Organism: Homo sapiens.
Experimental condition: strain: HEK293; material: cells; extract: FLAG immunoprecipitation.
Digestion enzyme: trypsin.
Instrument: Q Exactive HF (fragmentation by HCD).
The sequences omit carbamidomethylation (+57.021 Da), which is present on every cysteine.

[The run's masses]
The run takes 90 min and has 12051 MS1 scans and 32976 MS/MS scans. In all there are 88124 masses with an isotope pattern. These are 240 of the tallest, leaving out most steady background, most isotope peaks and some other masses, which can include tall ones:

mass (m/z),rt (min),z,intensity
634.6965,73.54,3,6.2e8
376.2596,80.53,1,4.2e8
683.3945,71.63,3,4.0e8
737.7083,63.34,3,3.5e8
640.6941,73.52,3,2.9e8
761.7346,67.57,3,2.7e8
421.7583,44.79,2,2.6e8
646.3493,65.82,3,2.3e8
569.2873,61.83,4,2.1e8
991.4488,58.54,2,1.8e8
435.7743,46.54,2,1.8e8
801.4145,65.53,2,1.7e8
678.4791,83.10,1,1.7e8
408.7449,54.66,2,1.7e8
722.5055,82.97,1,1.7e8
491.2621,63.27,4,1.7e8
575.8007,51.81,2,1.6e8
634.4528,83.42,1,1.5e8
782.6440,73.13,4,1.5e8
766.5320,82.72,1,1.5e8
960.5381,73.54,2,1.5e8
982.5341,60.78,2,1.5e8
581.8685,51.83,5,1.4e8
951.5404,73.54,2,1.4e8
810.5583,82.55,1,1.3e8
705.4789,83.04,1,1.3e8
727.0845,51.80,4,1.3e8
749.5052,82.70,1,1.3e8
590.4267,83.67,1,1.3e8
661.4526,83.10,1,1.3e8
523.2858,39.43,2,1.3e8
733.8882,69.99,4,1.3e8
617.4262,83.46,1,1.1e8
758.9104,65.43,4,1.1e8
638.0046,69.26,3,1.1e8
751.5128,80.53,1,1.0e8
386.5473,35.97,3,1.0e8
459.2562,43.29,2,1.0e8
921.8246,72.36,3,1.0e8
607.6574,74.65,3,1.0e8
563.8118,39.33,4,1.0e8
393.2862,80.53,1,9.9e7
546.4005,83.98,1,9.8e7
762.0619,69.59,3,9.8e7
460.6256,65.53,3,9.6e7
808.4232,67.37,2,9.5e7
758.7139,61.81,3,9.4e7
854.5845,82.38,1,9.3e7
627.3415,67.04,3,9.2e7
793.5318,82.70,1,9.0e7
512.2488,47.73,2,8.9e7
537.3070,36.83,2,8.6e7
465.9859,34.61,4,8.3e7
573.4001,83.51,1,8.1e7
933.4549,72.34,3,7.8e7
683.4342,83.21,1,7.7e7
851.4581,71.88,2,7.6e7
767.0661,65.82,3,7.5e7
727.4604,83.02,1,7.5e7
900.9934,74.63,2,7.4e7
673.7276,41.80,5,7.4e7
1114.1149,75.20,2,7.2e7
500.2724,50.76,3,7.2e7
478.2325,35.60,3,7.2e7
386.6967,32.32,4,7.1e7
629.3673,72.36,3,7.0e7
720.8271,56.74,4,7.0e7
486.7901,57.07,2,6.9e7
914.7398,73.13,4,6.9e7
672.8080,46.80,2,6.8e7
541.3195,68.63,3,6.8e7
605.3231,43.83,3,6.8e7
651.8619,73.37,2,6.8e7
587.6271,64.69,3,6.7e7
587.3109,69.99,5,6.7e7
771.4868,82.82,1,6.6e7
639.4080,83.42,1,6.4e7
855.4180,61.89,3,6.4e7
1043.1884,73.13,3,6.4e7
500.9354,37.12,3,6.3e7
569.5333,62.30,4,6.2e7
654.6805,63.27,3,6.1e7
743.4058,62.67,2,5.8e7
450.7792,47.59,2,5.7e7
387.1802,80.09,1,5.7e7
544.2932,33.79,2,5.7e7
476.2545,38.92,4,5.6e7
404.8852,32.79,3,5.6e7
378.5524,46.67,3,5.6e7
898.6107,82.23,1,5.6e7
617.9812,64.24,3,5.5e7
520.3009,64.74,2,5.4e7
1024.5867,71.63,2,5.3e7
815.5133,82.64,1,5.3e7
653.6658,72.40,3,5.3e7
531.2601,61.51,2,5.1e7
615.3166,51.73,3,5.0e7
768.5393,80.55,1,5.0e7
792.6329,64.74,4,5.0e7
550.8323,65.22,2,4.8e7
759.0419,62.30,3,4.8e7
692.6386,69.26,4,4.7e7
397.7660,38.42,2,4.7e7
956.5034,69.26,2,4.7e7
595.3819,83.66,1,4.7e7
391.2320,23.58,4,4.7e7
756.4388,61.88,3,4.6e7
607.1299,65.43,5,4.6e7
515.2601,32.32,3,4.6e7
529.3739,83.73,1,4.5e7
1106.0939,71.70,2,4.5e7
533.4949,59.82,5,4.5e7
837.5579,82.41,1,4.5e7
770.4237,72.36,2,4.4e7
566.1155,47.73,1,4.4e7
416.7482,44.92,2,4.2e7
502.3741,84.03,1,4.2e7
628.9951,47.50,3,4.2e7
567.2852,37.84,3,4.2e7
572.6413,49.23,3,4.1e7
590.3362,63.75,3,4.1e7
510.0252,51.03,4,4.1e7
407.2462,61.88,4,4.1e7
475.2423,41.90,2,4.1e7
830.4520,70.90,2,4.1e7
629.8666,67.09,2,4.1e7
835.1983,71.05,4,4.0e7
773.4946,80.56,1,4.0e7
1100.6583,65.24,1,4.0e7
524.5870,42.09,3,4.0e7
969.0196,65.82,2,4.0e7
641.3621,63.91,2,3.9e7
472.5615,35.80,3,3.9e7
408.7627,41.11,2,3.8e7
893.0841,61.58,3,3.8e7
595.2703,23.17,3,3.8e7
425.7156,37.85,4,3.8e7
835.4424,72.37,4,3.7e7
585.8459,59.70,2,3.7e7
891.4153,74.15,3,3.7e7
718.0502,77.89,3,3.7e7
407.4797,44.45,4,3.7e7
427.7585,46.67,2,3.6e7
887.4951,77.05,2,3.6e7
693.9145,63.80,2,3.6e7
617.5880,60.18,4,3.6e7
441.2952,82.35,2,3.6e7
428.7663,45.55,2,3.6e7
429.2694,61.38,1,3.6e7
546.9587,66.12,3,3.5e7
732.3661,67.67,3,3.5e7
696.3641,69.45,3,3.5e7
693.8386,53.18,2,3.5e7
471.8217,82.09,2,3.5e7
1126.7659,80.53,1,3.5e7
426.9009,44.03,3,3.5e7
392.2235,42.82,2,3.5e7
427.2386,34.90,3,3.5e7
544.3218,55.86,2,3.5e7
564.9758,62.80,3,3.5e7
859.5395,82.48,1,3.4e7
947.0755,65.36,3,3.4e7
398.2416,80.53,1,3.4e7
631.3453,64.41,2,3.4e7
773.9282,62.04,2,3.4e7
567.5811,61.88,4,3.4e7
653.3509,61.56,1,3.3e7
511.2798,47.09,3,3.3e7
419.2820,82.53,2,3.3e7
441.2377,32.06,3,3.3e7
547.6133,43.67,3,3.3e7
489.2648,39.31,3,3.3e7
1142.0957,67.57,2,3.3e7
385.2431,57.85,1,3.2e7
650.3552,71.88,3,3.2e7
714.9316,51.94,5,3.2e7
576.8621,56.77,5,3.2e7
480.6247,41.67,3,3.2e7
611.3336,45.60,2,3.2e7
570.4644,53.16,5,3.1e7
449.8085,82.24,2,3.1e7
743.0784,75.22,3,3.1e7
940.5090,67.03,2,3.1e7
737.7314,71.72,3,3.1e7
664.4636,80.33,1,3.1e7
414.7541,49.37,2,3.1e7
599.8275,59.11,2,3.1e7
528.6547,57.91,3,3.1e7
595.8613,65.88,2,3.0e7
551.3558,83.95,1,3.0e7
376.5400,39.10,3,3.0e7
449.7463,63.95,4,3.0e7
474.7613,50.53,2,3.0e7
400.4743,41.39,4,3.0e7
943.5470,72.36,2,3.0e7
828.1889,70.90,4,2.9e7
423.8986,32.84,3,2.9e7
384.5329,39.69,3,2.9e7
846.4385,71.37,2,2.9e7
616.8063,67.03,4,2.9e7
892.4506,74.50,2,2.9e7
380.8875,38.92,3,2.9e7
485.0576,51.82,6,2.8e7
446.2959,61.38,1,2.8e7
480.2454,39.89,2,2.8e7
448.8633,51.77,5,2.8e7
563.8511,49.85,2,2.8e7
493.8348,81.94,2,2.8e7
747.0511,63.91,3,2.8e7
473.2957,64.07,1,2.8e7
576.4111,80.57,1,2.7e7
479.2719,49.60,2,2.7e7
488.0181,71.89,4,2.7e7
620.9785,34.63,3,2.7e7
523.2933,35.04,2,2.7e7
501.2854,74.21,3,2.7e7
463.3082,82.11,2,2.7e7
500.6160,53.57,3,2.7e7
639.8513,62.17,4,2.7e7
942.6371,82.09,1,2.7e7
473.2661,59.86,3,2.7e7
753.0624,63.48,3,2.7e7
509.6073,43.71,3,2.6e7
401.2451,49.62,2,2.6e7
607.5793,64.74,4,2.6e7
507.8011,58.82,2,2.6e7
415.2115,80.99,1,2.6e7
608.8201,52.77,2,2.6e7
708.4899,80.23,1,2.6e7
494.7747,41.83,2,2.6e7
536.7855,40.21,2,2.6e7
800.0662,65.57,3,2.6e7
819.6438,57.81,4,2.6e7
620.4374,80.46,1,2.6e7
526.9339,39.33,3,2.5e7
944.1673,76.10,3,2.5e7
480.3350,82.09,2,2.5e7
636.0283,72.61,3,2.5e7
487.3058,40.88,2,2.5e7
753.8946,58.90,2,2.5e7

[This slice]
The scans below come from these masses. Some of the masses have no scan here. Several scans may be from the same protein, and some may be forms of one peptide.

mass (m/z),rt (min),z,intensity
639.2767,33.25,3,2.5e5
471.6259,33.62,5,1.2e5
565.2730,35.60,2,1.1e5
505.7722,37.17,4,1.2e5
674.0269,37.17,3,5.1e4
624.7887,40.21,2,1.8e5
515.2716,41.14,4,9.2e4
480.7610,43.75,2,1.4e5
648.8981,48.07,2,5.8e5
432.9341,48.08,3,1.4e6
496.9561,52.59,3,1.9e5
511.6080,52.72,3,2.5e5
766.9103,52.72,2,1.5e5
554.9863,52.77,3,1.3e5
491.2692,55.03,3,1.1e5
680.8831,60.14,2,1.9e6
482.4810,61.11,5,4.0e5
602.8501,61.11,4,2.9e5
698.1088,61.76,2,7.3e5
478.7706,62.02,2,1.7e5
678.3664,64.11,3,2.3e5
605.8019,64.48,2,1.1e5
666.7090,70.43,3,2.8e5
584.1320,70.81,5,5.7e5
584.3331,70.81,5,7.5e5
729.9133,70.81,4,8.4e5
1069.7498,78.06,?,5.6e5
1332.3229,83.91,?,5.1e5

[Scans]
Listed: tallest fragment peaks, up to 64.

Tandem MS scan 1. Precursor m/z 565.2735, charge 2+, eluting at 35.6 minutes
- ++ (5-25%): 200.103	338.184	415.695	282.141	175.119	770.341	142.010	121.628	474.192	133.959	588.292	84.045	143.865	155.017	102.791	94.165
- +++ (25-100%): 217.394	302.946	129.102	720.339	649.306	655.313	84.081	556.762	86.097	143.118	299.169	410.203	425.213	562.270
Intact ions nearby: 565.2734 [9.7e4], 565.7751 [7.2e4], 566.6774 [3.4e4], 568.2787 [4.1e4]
Marked peaks:
ion	m/z
a(1)+	84.045
y(1)+	175.119
b(3)+	282.141
int VAQ	299.169
y(2)+	338.184
b(4)+	410.203
y(7)-H2O++	415.695
y(3)+	425.213
p-NH3++	556.762
y(4)+	562.270
y(5)+	649.306
y(6)+	720.339
Best match: (-17.03)-QVAQASHSYR, probability 99%
Protein: Protein SCO2 homolog, mitochondrial (SCO2, O43819)

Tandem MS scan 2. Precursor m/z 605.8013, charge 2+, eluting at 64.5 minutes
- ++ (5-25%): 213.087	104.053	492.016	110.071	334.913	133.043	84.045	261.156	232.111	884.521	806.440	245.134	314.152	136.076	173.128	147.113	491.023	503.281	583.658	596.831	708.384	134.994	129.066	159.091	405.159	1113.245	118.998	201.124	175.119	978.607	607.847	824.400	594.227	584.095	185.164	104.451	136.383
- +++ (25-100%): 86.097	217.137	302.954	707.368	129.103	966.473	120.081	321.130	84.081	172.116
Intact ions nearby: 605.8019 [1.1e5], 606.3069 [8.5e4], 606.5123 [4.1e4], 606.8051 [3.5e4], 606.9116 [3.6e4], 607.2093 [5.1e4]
Marked peaks: none
Best match: unassigned

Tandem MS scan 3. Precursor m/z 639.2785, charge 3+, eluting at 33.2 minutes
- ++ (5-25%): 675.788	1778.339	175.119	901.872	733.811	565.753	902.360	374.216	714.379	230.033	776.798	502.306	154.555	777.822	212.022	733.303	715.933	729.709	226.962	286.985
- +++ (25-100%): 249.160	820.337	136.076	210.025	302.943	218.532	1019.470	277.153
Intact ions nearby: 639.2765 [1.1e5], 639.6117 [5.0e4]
Marked peaks:
ion	m/z
Imm-Y	136.076
y(1)+	175.119
a(2)+	249.160
b(2)+	277.153
y(3)+	374.216
y(4)+	502.306
y(10)-H2O++	565.753
y(12)++	675.788
y(13)++	733.303
y(13)++ iso1	733.811
y(15)++	820.337
y(16)++	901.872
y(9)+	1019.470
Best match: IYSSDSDEGSEEDKAQR, probability 99%
Protein: RNA polymerase-associated protein LEO1 (LEO1, Q8WVC0)

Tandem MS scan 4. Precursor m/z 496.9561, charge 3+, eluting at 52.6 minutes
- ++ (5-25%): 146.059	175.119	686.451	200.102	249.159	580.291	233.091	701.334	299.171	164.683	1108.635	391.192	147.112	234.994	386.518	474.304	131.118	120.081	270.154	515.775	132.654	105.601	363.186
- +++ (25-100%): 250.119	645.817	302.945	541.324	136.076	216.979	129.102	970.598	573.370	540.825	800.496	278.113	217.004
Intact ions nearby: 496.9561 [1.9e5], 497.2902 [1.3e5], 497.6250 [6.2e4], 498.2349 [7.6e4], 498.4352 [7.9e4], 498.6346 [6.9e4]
Marked peaks:
ion	m/z
y(1)-H2O+	129.102
Imm-Y	136.076
y(1)+	147.112
int QA	200.102
a(2)+	250.119
b(2)+	278.113
int IQG	299.171
b(3)+	391.192
y(4)+	474.304
y(10)-NH3++	541.324
y(5)+	573.370
y(6)+	686.451
y(7)+	800.496
y(9)+	970.598
Best match: NYIQGINLVQAKK, probability 99%
Protein: Large ribosomal subunit protein bL12m (MRPL12, P52815)

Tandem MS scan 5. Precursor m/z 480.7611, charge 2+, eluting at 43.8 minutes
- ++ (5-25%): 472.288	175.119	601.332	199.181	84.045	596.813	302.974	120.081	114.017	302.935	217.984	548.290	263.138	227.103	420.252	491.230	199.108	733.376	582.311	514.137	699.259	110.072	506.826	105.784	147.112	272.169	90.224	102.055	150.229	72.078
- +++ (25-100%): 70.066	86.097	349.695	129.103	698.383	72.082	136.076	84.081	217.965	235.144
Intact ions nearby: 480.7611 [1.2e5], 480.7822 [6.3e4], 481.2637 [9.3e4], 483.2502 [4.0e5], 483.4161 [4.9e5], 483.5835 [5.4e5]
Marked peaks:
ion	m/z
Imm-P	70.066
Imm-V	72.082
Imm-E-H2O	84.045
Imm-L/I	86.097
Imm-E	102.055
Imm-Y	136.076
y(1)+	175.119
int PE-CO	199.108
int PE	227.103
a(2)+	235.144
b(2)+	263.138
y(2)+	272.169
y(6)++	349.695
y(4)+	472.288
y(5)+	601.332
y(6)+	698.383
Best match: VYPESIPR, probability 98%
Protein: RPA-related protein RADX (RADX, Q6NSI4)

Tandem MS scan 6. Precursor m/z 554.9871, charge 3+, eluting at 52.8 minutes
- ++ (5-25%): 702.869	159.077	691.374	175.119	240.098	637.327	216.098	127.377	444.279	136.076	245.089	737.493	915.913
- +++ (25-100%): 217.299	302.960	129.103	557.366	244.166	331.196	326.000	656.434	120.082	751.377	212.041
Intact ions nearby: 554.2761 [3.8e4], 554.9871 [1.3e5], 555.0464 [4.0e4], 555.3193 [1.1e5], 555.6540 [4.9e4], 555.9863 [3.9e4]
Marked peaks:
ion	m/z
y(1)-H2O+	129.103
Imm-Y	136.076
b(2)+	159.077
b(3)+	216.098
y(2)+	244.166
y(3)+	331.196
y(4)+	444.279
y(5)+	557.366
y(6)+	656.434
b(7)+	691.374
Best match: TGGKYLATSQVLLSPK, probability 99%

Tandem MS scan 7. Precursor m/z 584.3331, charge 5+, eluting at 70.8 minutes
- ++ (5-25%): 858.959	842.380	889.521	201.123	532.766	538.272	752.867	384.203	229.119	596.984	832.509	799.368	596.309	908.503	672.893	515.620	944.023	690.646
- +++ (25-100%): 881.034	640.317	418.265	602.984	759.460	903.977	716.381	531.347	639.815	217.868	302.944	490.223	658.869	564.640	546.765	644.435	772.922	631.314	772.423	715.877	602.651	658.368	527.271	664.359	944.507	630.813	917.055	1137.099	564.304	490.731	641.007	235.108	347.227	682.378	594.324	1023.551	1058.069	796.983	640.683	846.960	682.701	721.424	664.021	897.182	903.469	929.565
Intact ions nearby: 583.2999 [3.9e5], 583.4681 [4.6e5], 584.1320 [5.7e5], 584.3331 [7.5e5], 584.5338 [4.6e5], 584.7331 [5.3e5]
Marked peaks:
ion	m/z
y(4)-NH3++	201.123
y(3)+	347.227
int HVF	384.203
y(4)+	418.265
y(5)+	531.347
y(6)+	644.435
b(20)+++	682.378
y(7)+	759.460
y(15)++	796.983
y(16)++	832.509
y(17)++	881.034
y(9)+	929.565
b(22)++	1137.099
Best match: SAASEQHVFKAPAPRPSLLGLDLLASLK with an M+1 precursor, probability 90%
Protein: Pre-mRNA-splicing factor ATP-dependent RNA helicase PRP16 (DHX38, Q92620)

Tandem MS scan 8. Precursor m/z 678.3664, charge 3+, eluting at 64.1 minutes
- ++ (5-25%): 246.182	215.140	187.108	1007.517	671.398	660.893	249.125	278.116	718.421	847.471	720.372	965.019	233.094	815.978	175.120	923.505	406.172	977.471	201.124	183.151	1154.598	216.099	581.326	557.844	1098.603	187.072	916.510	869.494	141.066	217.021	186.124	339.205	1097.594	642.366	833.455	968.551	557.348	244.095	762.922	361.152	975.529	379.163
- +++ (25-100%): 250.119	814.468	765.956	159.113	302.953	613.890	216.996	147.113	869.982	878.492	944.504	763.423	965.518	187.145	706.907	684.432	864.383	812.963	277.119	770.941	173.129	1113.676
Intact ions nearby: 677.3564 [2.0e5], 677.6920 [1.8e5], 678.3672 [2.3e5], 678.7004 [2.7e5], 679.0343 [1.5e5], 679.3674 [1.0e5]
Marked peaks:
ion	m/z
y(1)+	147.113
y(2)+	246.182
a(2)+	250.119
b(2)+	278.116
int YQS-H2O	361.152
int YQS	379.163
b(3)+	406.172
y(10)++	557.348
y(11)++	613.890
y(12)++	671.398
y(13)++	706.907
y(14)++	770.941
y(15)++	814.468
y(16)-H2O++	869.494
y(16)-NH3++	869.982
y(16)++	878.492
y(10)+	1113.676
Best match: NYQSQADIPIRSPFGIVK, probability 99%
Protein: Zinc finger protein 638 (ZNF638, Q14966)

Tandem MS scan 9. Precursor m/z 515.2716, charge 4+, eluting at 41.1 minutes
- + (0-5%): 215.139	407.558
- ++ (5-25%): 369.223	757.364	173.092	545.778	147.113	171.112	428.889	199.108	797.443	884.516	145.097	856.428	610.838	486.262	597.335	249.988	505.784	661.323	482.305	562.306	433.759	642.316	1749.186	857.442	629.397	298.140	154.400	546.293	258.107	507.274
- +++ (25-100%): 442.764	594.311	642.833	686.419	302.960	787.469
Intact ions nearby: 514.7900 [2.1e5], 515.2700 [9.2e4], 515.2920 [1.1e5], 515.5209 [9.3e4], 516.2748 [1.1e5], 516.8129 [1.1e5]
Marked peaks:
ion	m/z
y(1)+	147.113
b(3)+	298.140
y(11)+++	428.889
y(9)++	545.778
y(10)-CH4SO++	562.306
y(10)++	594.311
b(11)++	597.335
y(11)-CH4SO++	610.838
y(11)++	642.833
b(6)+	661.323
b(7)-NH3+	757.364
Best match: APQ(+0.98)VYTIPPPKEQM(+15.99)AKDK, probability 80%

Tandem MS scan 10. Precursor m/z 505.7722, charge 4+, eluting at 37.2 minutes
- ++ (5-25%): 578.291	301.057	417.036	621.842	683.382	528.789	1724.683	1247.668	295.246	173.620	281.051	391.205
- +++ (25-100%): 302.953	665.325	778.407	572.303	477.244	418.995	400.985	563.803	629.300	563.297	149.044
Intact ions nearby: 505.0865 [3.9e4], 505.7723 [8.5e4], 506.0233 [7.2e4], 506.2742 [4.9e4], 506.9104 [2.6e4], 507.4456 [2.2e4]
Marked peaks:
ion	m/z
y(4)+	477.244
b(10)++	528.789
b(11)-H2O++	563.297
b(11)-H2O++ iso1	563.803
b(11)++	572.303
y(5)+	578.291
b(12)++	621.842
y(6)+	665.325
y(7)+	778.407
Best match: KKTTPTPSTNSVLSTSTNR, probability 90%
Protein: Serine/threonine-protein kinase MARK2 (MARK2, Q7KZI7)

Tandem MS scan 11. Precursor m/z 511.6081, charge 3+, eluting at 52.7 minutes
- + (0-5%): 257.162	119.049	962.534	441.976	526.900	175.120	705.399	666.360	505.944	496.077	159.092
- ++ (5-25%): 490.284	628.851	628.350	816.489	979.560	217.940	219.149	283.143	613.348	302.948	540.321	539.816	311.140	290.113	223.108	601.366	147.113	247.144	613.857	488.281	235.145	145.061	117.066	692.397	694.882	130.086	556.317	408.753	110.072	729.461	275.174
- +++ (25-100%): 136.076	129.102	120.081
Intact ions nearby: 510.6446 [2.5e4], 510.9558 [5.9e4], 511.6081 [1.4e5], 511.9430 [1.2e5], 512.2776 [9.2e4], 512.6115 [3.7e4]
Marked peaks:
ion	m/z
a(2)+	117.066
Imm-F	120.081
y(1)-H2O+	129.102
y(1)-NH3+	130.086
Imm-Y	136.076
b(2)+	145.061
y(1)+	147.113
int FV-CO	219.149
int FV	247.144
y(2)-H2O+	257.162
y(2)+	275.174
int YF-CO	283.143
b(3)-H2O+	290.113
int YF	311.140
y(7)++	408.753
y(4)+	488.281
y(8)++	490.284
y(9)++	539.816
y(9)++ iso1	540.321
y(5)+	601.366
y(10)++	613.348
y(11)++	694.882
y(6)+	729.461
y(7)+	816.489
y(8)-NH3+	962.534
y(8)+	979.560
Best match: GSYFVYSKLNVQK, probability 99%

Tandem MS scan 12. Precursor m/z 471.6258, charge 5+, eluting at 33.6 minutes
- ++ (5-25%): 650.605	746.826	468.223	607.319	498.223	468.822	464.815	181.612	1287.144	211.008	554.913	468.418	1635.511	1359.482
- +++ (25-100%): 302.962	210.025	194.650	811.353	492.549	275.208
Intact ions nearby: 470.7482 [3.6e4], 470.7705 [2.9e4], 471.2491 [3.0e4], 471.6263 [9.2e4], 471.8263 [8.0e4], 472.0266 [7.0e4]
Marked peaks:
ion	m/z
y(3)++	194.650
y(2)+	275.208
p-NH3^5	468.223
b(7)++	498.223
b(11)++	746.826
b(12)++	811.353
Best match: WEREHQEREPDETEDIKK, probability 90%
Protein: Ribonuclease 3 (DROSHA, Q9NRR4)

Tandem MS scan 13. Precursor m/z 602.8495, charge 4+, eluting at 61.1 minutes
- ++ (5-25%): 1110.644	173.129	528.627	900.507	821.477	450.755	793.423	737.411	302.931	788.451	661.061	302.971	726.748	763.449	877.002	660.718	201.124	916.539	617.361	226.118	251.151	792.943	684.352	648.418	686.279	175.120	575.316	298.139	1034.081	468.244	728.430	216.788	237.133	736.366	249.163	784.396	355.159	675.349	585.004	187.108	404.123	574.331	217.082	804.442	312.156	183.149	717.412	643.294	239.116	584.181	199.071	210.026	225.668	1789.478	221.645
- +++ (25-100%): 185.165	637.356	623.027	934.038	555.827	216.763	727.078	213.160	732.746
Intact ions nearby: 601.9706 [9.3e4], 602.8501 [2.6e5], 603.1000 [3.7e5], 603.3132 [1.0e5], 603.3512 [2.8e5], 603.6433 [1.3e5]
Marked peaks:
ion	m/z
a(2)+	185.165
b(2)+	213.160
int PQE	355.159
int LPQE	468.244
y(17)+++	623.027
y(18)+++	660.718
y(6)+	717.412
y(20)+++	732.746
y(7)+	788.451
y(15)++	821.477
y(16)-NH3++	877.002
y(8)+	916.539
y(17)++	934.038
y(19)++	1034.081
Best match: LVESLPQEIKANVAKAEAEKIK, probability 90%
Protein: Large ribosomal subunit protein bL12m (MRPL12, P52815)

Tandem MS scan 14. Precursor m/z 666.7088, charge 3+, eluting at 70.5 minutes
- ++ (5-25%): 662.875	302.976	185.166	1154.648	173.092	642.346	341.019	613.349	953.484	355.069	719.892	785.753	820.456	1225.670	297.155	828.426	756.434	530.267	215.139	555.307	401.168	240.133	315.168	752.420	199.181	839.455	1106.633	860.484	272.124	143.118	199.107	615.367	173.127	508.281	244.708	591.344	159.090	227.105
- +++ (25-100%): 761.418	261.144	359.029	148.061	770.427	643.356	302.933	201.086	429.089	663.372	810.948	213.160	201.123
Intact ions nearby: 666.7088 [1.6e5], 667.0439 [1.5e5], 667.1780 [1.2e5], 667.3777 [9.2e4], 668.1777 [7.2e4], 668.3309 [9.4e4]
Marked peaks:
ion	m/z
y(1)+	148.061
a(2)+	173.092
int TV-CO	173.127
int VL-CO	185.166
b(2)+	201.086
int TV	201.123
int VL	213.160
y(2)+	261.144
b(3)+	272.124
int VGGT	315.168
b(4)+	401.168
b(12)++	613.349
b(6)+	642.346
b(13)++	662.875
b(13)++ iso1	663.372
b(15)++	719.892
b(7)-H2O+	752.420
b(16)-H2O++	761.418
b(7)+	770.427
b(17)-H2O++	810.948
b(18)-H2O++	860.484
b(11)+	1154.648
b(12)+	1225.670
Best match: AEAEKIKAALEAVGGTVVLE, probability 99%
Protein: Large ribosomal subunit protein bL12m (MRPL12, P52815)

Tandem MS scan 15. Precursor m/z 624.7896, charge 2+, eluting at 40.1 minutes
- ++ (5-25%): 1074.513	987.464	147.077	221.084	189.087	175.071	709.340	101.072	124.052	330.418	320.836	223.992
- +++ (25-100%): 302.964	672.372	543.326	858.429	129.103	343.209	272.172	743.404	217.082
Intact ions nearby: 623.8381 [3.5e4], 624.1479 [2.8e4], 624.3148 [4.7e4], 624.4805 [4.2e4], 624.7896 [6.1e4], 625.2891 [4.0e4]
Marked peaks:
ion	m/z
a(2)+	147.077
b(2)+	175.071
int SE-CO	189.087
int SE	217.082
y(2)+	272.172
y(3)+	343.209
y(5)+	543.326
y(6)+	672.372
y(7)+	743.404
y(8)+	858.429
y(10)+	1074.513
Best match: SSSEDAESLAPR, probability 99%
Protein: La-related protein 7 (LARP7, Q4G0J3)

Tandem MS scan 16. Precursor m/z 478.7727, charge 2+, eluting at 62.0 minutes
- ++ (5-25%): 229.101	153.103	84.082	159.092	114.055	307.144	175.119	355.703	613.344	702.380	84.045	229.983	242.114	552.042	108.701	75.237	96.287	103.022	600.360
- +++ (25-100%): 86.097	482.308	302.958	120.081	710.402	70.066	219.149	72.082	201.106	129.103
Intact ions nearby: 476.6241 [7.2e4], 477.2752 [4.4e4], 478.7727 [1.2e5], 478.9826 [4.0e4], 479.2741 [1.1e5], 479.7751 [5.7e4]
Marked peaks:
ion	m/z
Imm-P	70.066
Imm-V	72.082
Imm-L/I	86.097
Imm-F	120.081
y(1)+	175.119
int PM-CO	201.106
a(2)+	219.149
int PM	229.101
y(6)++	355.703
y(4)+	482.308
y(5)+	613.344
y(6)+	710.402
Best match: VFPMPLPR, probability 80%
Protein: Condensin complex subunit 2 (NCAPH, Q15003), if the peptide is right

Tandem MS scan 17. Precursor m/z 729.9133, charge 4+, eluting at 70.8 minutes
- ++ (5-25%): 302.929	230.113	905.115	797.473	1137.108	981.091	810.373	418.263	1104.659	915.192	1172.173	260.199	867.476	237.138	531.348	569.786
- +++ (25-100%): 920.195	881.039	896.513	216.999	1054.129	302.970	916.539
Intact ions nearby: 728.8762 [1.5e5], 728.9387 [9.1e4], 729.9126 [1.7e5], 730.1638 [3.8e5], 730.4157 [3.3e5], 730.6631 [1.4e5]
Marked peaks:
ion	m/z
b(3)+	230.113
y(2)+	260.199
y(4)+	418.263
y(5)+	531.348
b(11)-H2O++	569.786
b(8)+	810.373
y(17)++	881.039
y(25)+++	896.513
y(18)++	916.539
y(26)+++	920.195
y(20)++	1054.129
b(22)++	1137.108
Best match: SAASEQHVFKAPAPRPSLLGLDLLASLK, probability 90%
Protein: Pre-mRNA-splicing factor ATP-dependent RNA helicase PRP16 (DHX38, Q92620)

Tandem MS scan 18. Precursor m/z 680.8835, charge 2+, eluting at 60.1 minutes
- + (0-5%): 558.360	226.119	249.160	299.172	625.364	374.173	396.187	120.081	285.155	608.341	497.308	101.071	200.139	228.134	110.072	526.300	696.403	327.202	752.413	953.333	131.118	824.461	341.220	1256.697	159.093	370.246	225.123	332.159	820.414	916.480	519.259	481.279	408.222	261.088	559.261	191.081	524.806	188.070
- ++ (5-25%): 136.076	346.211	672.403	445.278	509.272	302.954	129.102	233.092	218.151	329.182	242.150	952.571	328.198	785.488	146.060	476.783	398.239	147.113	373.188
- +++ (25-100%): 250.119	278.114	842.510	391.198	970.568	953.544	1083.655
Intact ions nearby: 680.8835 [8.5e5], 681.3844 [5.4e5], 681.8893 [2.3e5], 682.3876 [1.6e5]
Against scan 4, the neutral mass is about 128.09 Da lighter. The peaks in common include scan 4's b(2)+, b(3)+ and y(1)+. Shifted by that mass: that scan's y(4)+ to 346.211 (y(3)+ here), y(5)+ to 445.278 (y(4)+ here), y(6)+ to 558.360 (y(5)+ here), y(7)+ to 672.403 (y(6)+ here), y(9)+ to 842.510 (y(8)+ here).
Marked peaks:
ion	m/z
Imm-Q	101.071
y(1)-H2O+	129.102
Imm-Y	136.076
y(1)+	147.113
y(2)-H2O+	200.139
y(2)+	218.151
int IN	228.134
int IQ	242.150
a(2)+	250.119
b(2)-NH3+	261.088
b(2)+	278.114
int GIN	285.155
int IQG	299.172
int NLV	327.202
y(3)-H2O+	328.198
y(3)-NH3+	329.182
int INL	341.220
y(3)+	346.211
b(3)-H2O+	373.188
b(3)-NH3+	374.173
b(3)+	391.198
int GINL	398.239
y(4)+	445.278
b(4)+	519.259
y(5)+	558.360
y(6)+	672.403
y(7)+	785.488
y(8)+	842.510
b(8)+	916.480
y(9)-NH3+	953.544
y(9)+	970.568
y(10)+	1083.655
Best match: NYIQGINLVQAK, probability 99%
Protein: Large ribosomal subunit protein bL12m (MRPL12, P52815)

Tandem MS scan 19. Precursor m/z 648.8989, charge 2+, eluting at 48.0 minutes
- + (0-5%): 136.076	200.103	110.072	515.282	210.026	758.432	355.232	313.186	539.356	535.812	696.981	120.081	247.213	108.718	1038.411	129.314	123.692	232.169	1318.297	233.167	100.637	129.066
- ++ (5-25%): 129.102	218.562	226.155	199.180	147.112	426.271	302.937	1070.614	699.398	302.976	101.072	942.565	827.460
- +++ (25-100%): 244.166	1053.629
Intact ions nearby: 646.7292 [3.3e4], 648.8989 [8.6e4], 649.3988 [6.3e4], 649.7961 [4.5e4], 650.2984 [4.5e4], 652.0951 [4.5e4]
Marked peaks:
ion	m/z
Imm-Q	101.072
y(1)-H2O+	129.102
y(1)+	147.112
a(2)+	199.180
int QA	200.103
y(2)-H2O+	226.155
y(2)+	244.166
int IQA	313.186
b(3)+	355.232
b(4)+	426.271
y(10)++	535.812
b(5)+	539.356
y(7)+	758.432
y(9)+	942.565
b(10)+	1053.629
y(10)+	1070.614
Best match: IIQALKGTIDPK, probability 99%
Protein: Importin-8 (IPO8, O15397)

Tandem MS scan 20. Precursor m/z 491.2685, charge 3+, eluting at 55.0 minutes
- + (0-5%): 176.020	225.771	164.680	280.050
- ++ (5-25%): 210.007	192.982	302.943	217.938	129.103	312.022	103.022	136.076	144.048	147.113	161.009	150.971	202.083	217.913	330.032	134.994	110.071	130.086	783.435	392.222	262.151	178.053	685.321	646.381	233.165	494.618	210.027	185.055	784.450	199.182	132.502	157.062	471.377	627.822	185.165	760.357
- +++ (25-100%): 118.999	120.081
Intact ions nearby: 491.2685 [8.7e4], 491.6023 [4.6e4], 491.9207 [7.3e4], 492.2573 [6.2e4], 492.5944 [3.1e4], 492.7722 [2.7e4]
Marked peaks:
ion	m/z
Imm-H	110.071
Imm-F	120.081
y(1)-H2O+	129.103
y(1)-NH3+	130.086
y(1)+	147.113
b(2)-NH3+	185.055
b(2)+	202.083
y(7)++	392.222
y(6)+	646.381
y(7)+	783.435
Best match: SNNIFLHEGLTVK, probability 85%
Protein: RAF proto-oncogene serine/threonine-protein kinase (RAF1, P04049) (or a close relative)

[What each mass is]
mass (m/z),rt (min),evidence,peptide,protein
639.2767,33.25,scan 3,IYSSDSDEGSEEDKAQR,LEO1
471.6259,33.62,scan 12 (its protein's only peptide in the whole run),WEREHQEREPDETEDIKK,DROSHA (rests on one peptide)
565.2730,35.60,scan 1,(-17.03)-QVAQASHSYR,SCO2
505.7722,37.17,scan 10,KKTTPTPSTNSVLSTSTNR,MARK2
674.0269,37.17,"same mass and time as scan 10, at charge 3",KKTTPTPSTNSVLSTSTNR,MARK2
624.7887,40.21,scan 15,SSSEDAESLAPR,LARP7
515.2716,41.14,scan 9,APQ(+0.98)VYTIPPPKEQM(+15.99)AKDK (uncertain),-
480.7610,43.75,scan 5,VYPESIPR,RADX
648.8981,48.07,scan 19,IIQALKGTIDPK,IPO8
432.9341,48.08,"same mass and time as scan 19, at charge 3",IIQALKGTIDPK,IPO8
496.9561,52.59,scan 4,NYIQGINLVQAKK,MRPL12
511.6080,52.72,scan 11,GSYFVYSKLNVQK,-
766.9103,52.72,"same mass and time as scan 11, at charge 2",GSYFVYSKLNVQK,-
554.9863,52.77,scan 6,TGGKYLATSQVLLSPK,-
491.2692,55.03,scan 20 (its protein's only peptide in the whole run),SNNIFLHEGLTVK,RAF1 (or a close relative) (rests on one peptide)
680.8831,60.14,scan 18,NYIQGINLVQAK,MRPL12
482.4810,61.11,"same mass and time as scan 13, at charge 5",LVESLPQEIKANVAKAEAEKIK,MRPL12
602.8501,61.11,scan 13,LVESLPQEIKANVAKAEAEKIK,MRPL12
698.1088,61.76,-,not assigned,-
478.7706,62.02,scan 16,VFPMPLPR (uncertain),"NCAPH, if the peptide is right"
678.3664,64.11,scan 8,NYQSQADIPIRSPFGIVK,ZNF638
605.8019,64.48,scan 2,not assigned,-
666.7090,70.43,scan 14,AEAEKIKAALEAVGGTVVLE,MRPL12
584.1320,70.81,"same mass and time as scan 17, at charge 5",SAASEQHVFKAPAPRPSLLGLDLLASLK,DHX38
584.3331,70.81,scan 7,SAASEQHVFKAPAPRPSLLGLDLLASLK with an M+1 precursor,DHX38
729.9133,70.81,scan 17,SAASEQHVFKAPAPRPSLLGLDLLASLK,DHX38
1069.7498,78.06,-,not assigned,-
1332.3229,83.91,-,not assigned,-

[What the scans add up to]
- Scans 4, 13, 14 and 18: 4 peptides of Large ribosomal subunit protein bL12m (MRPL12, P52815). These scans cover residues 151-198 of its 198 residues.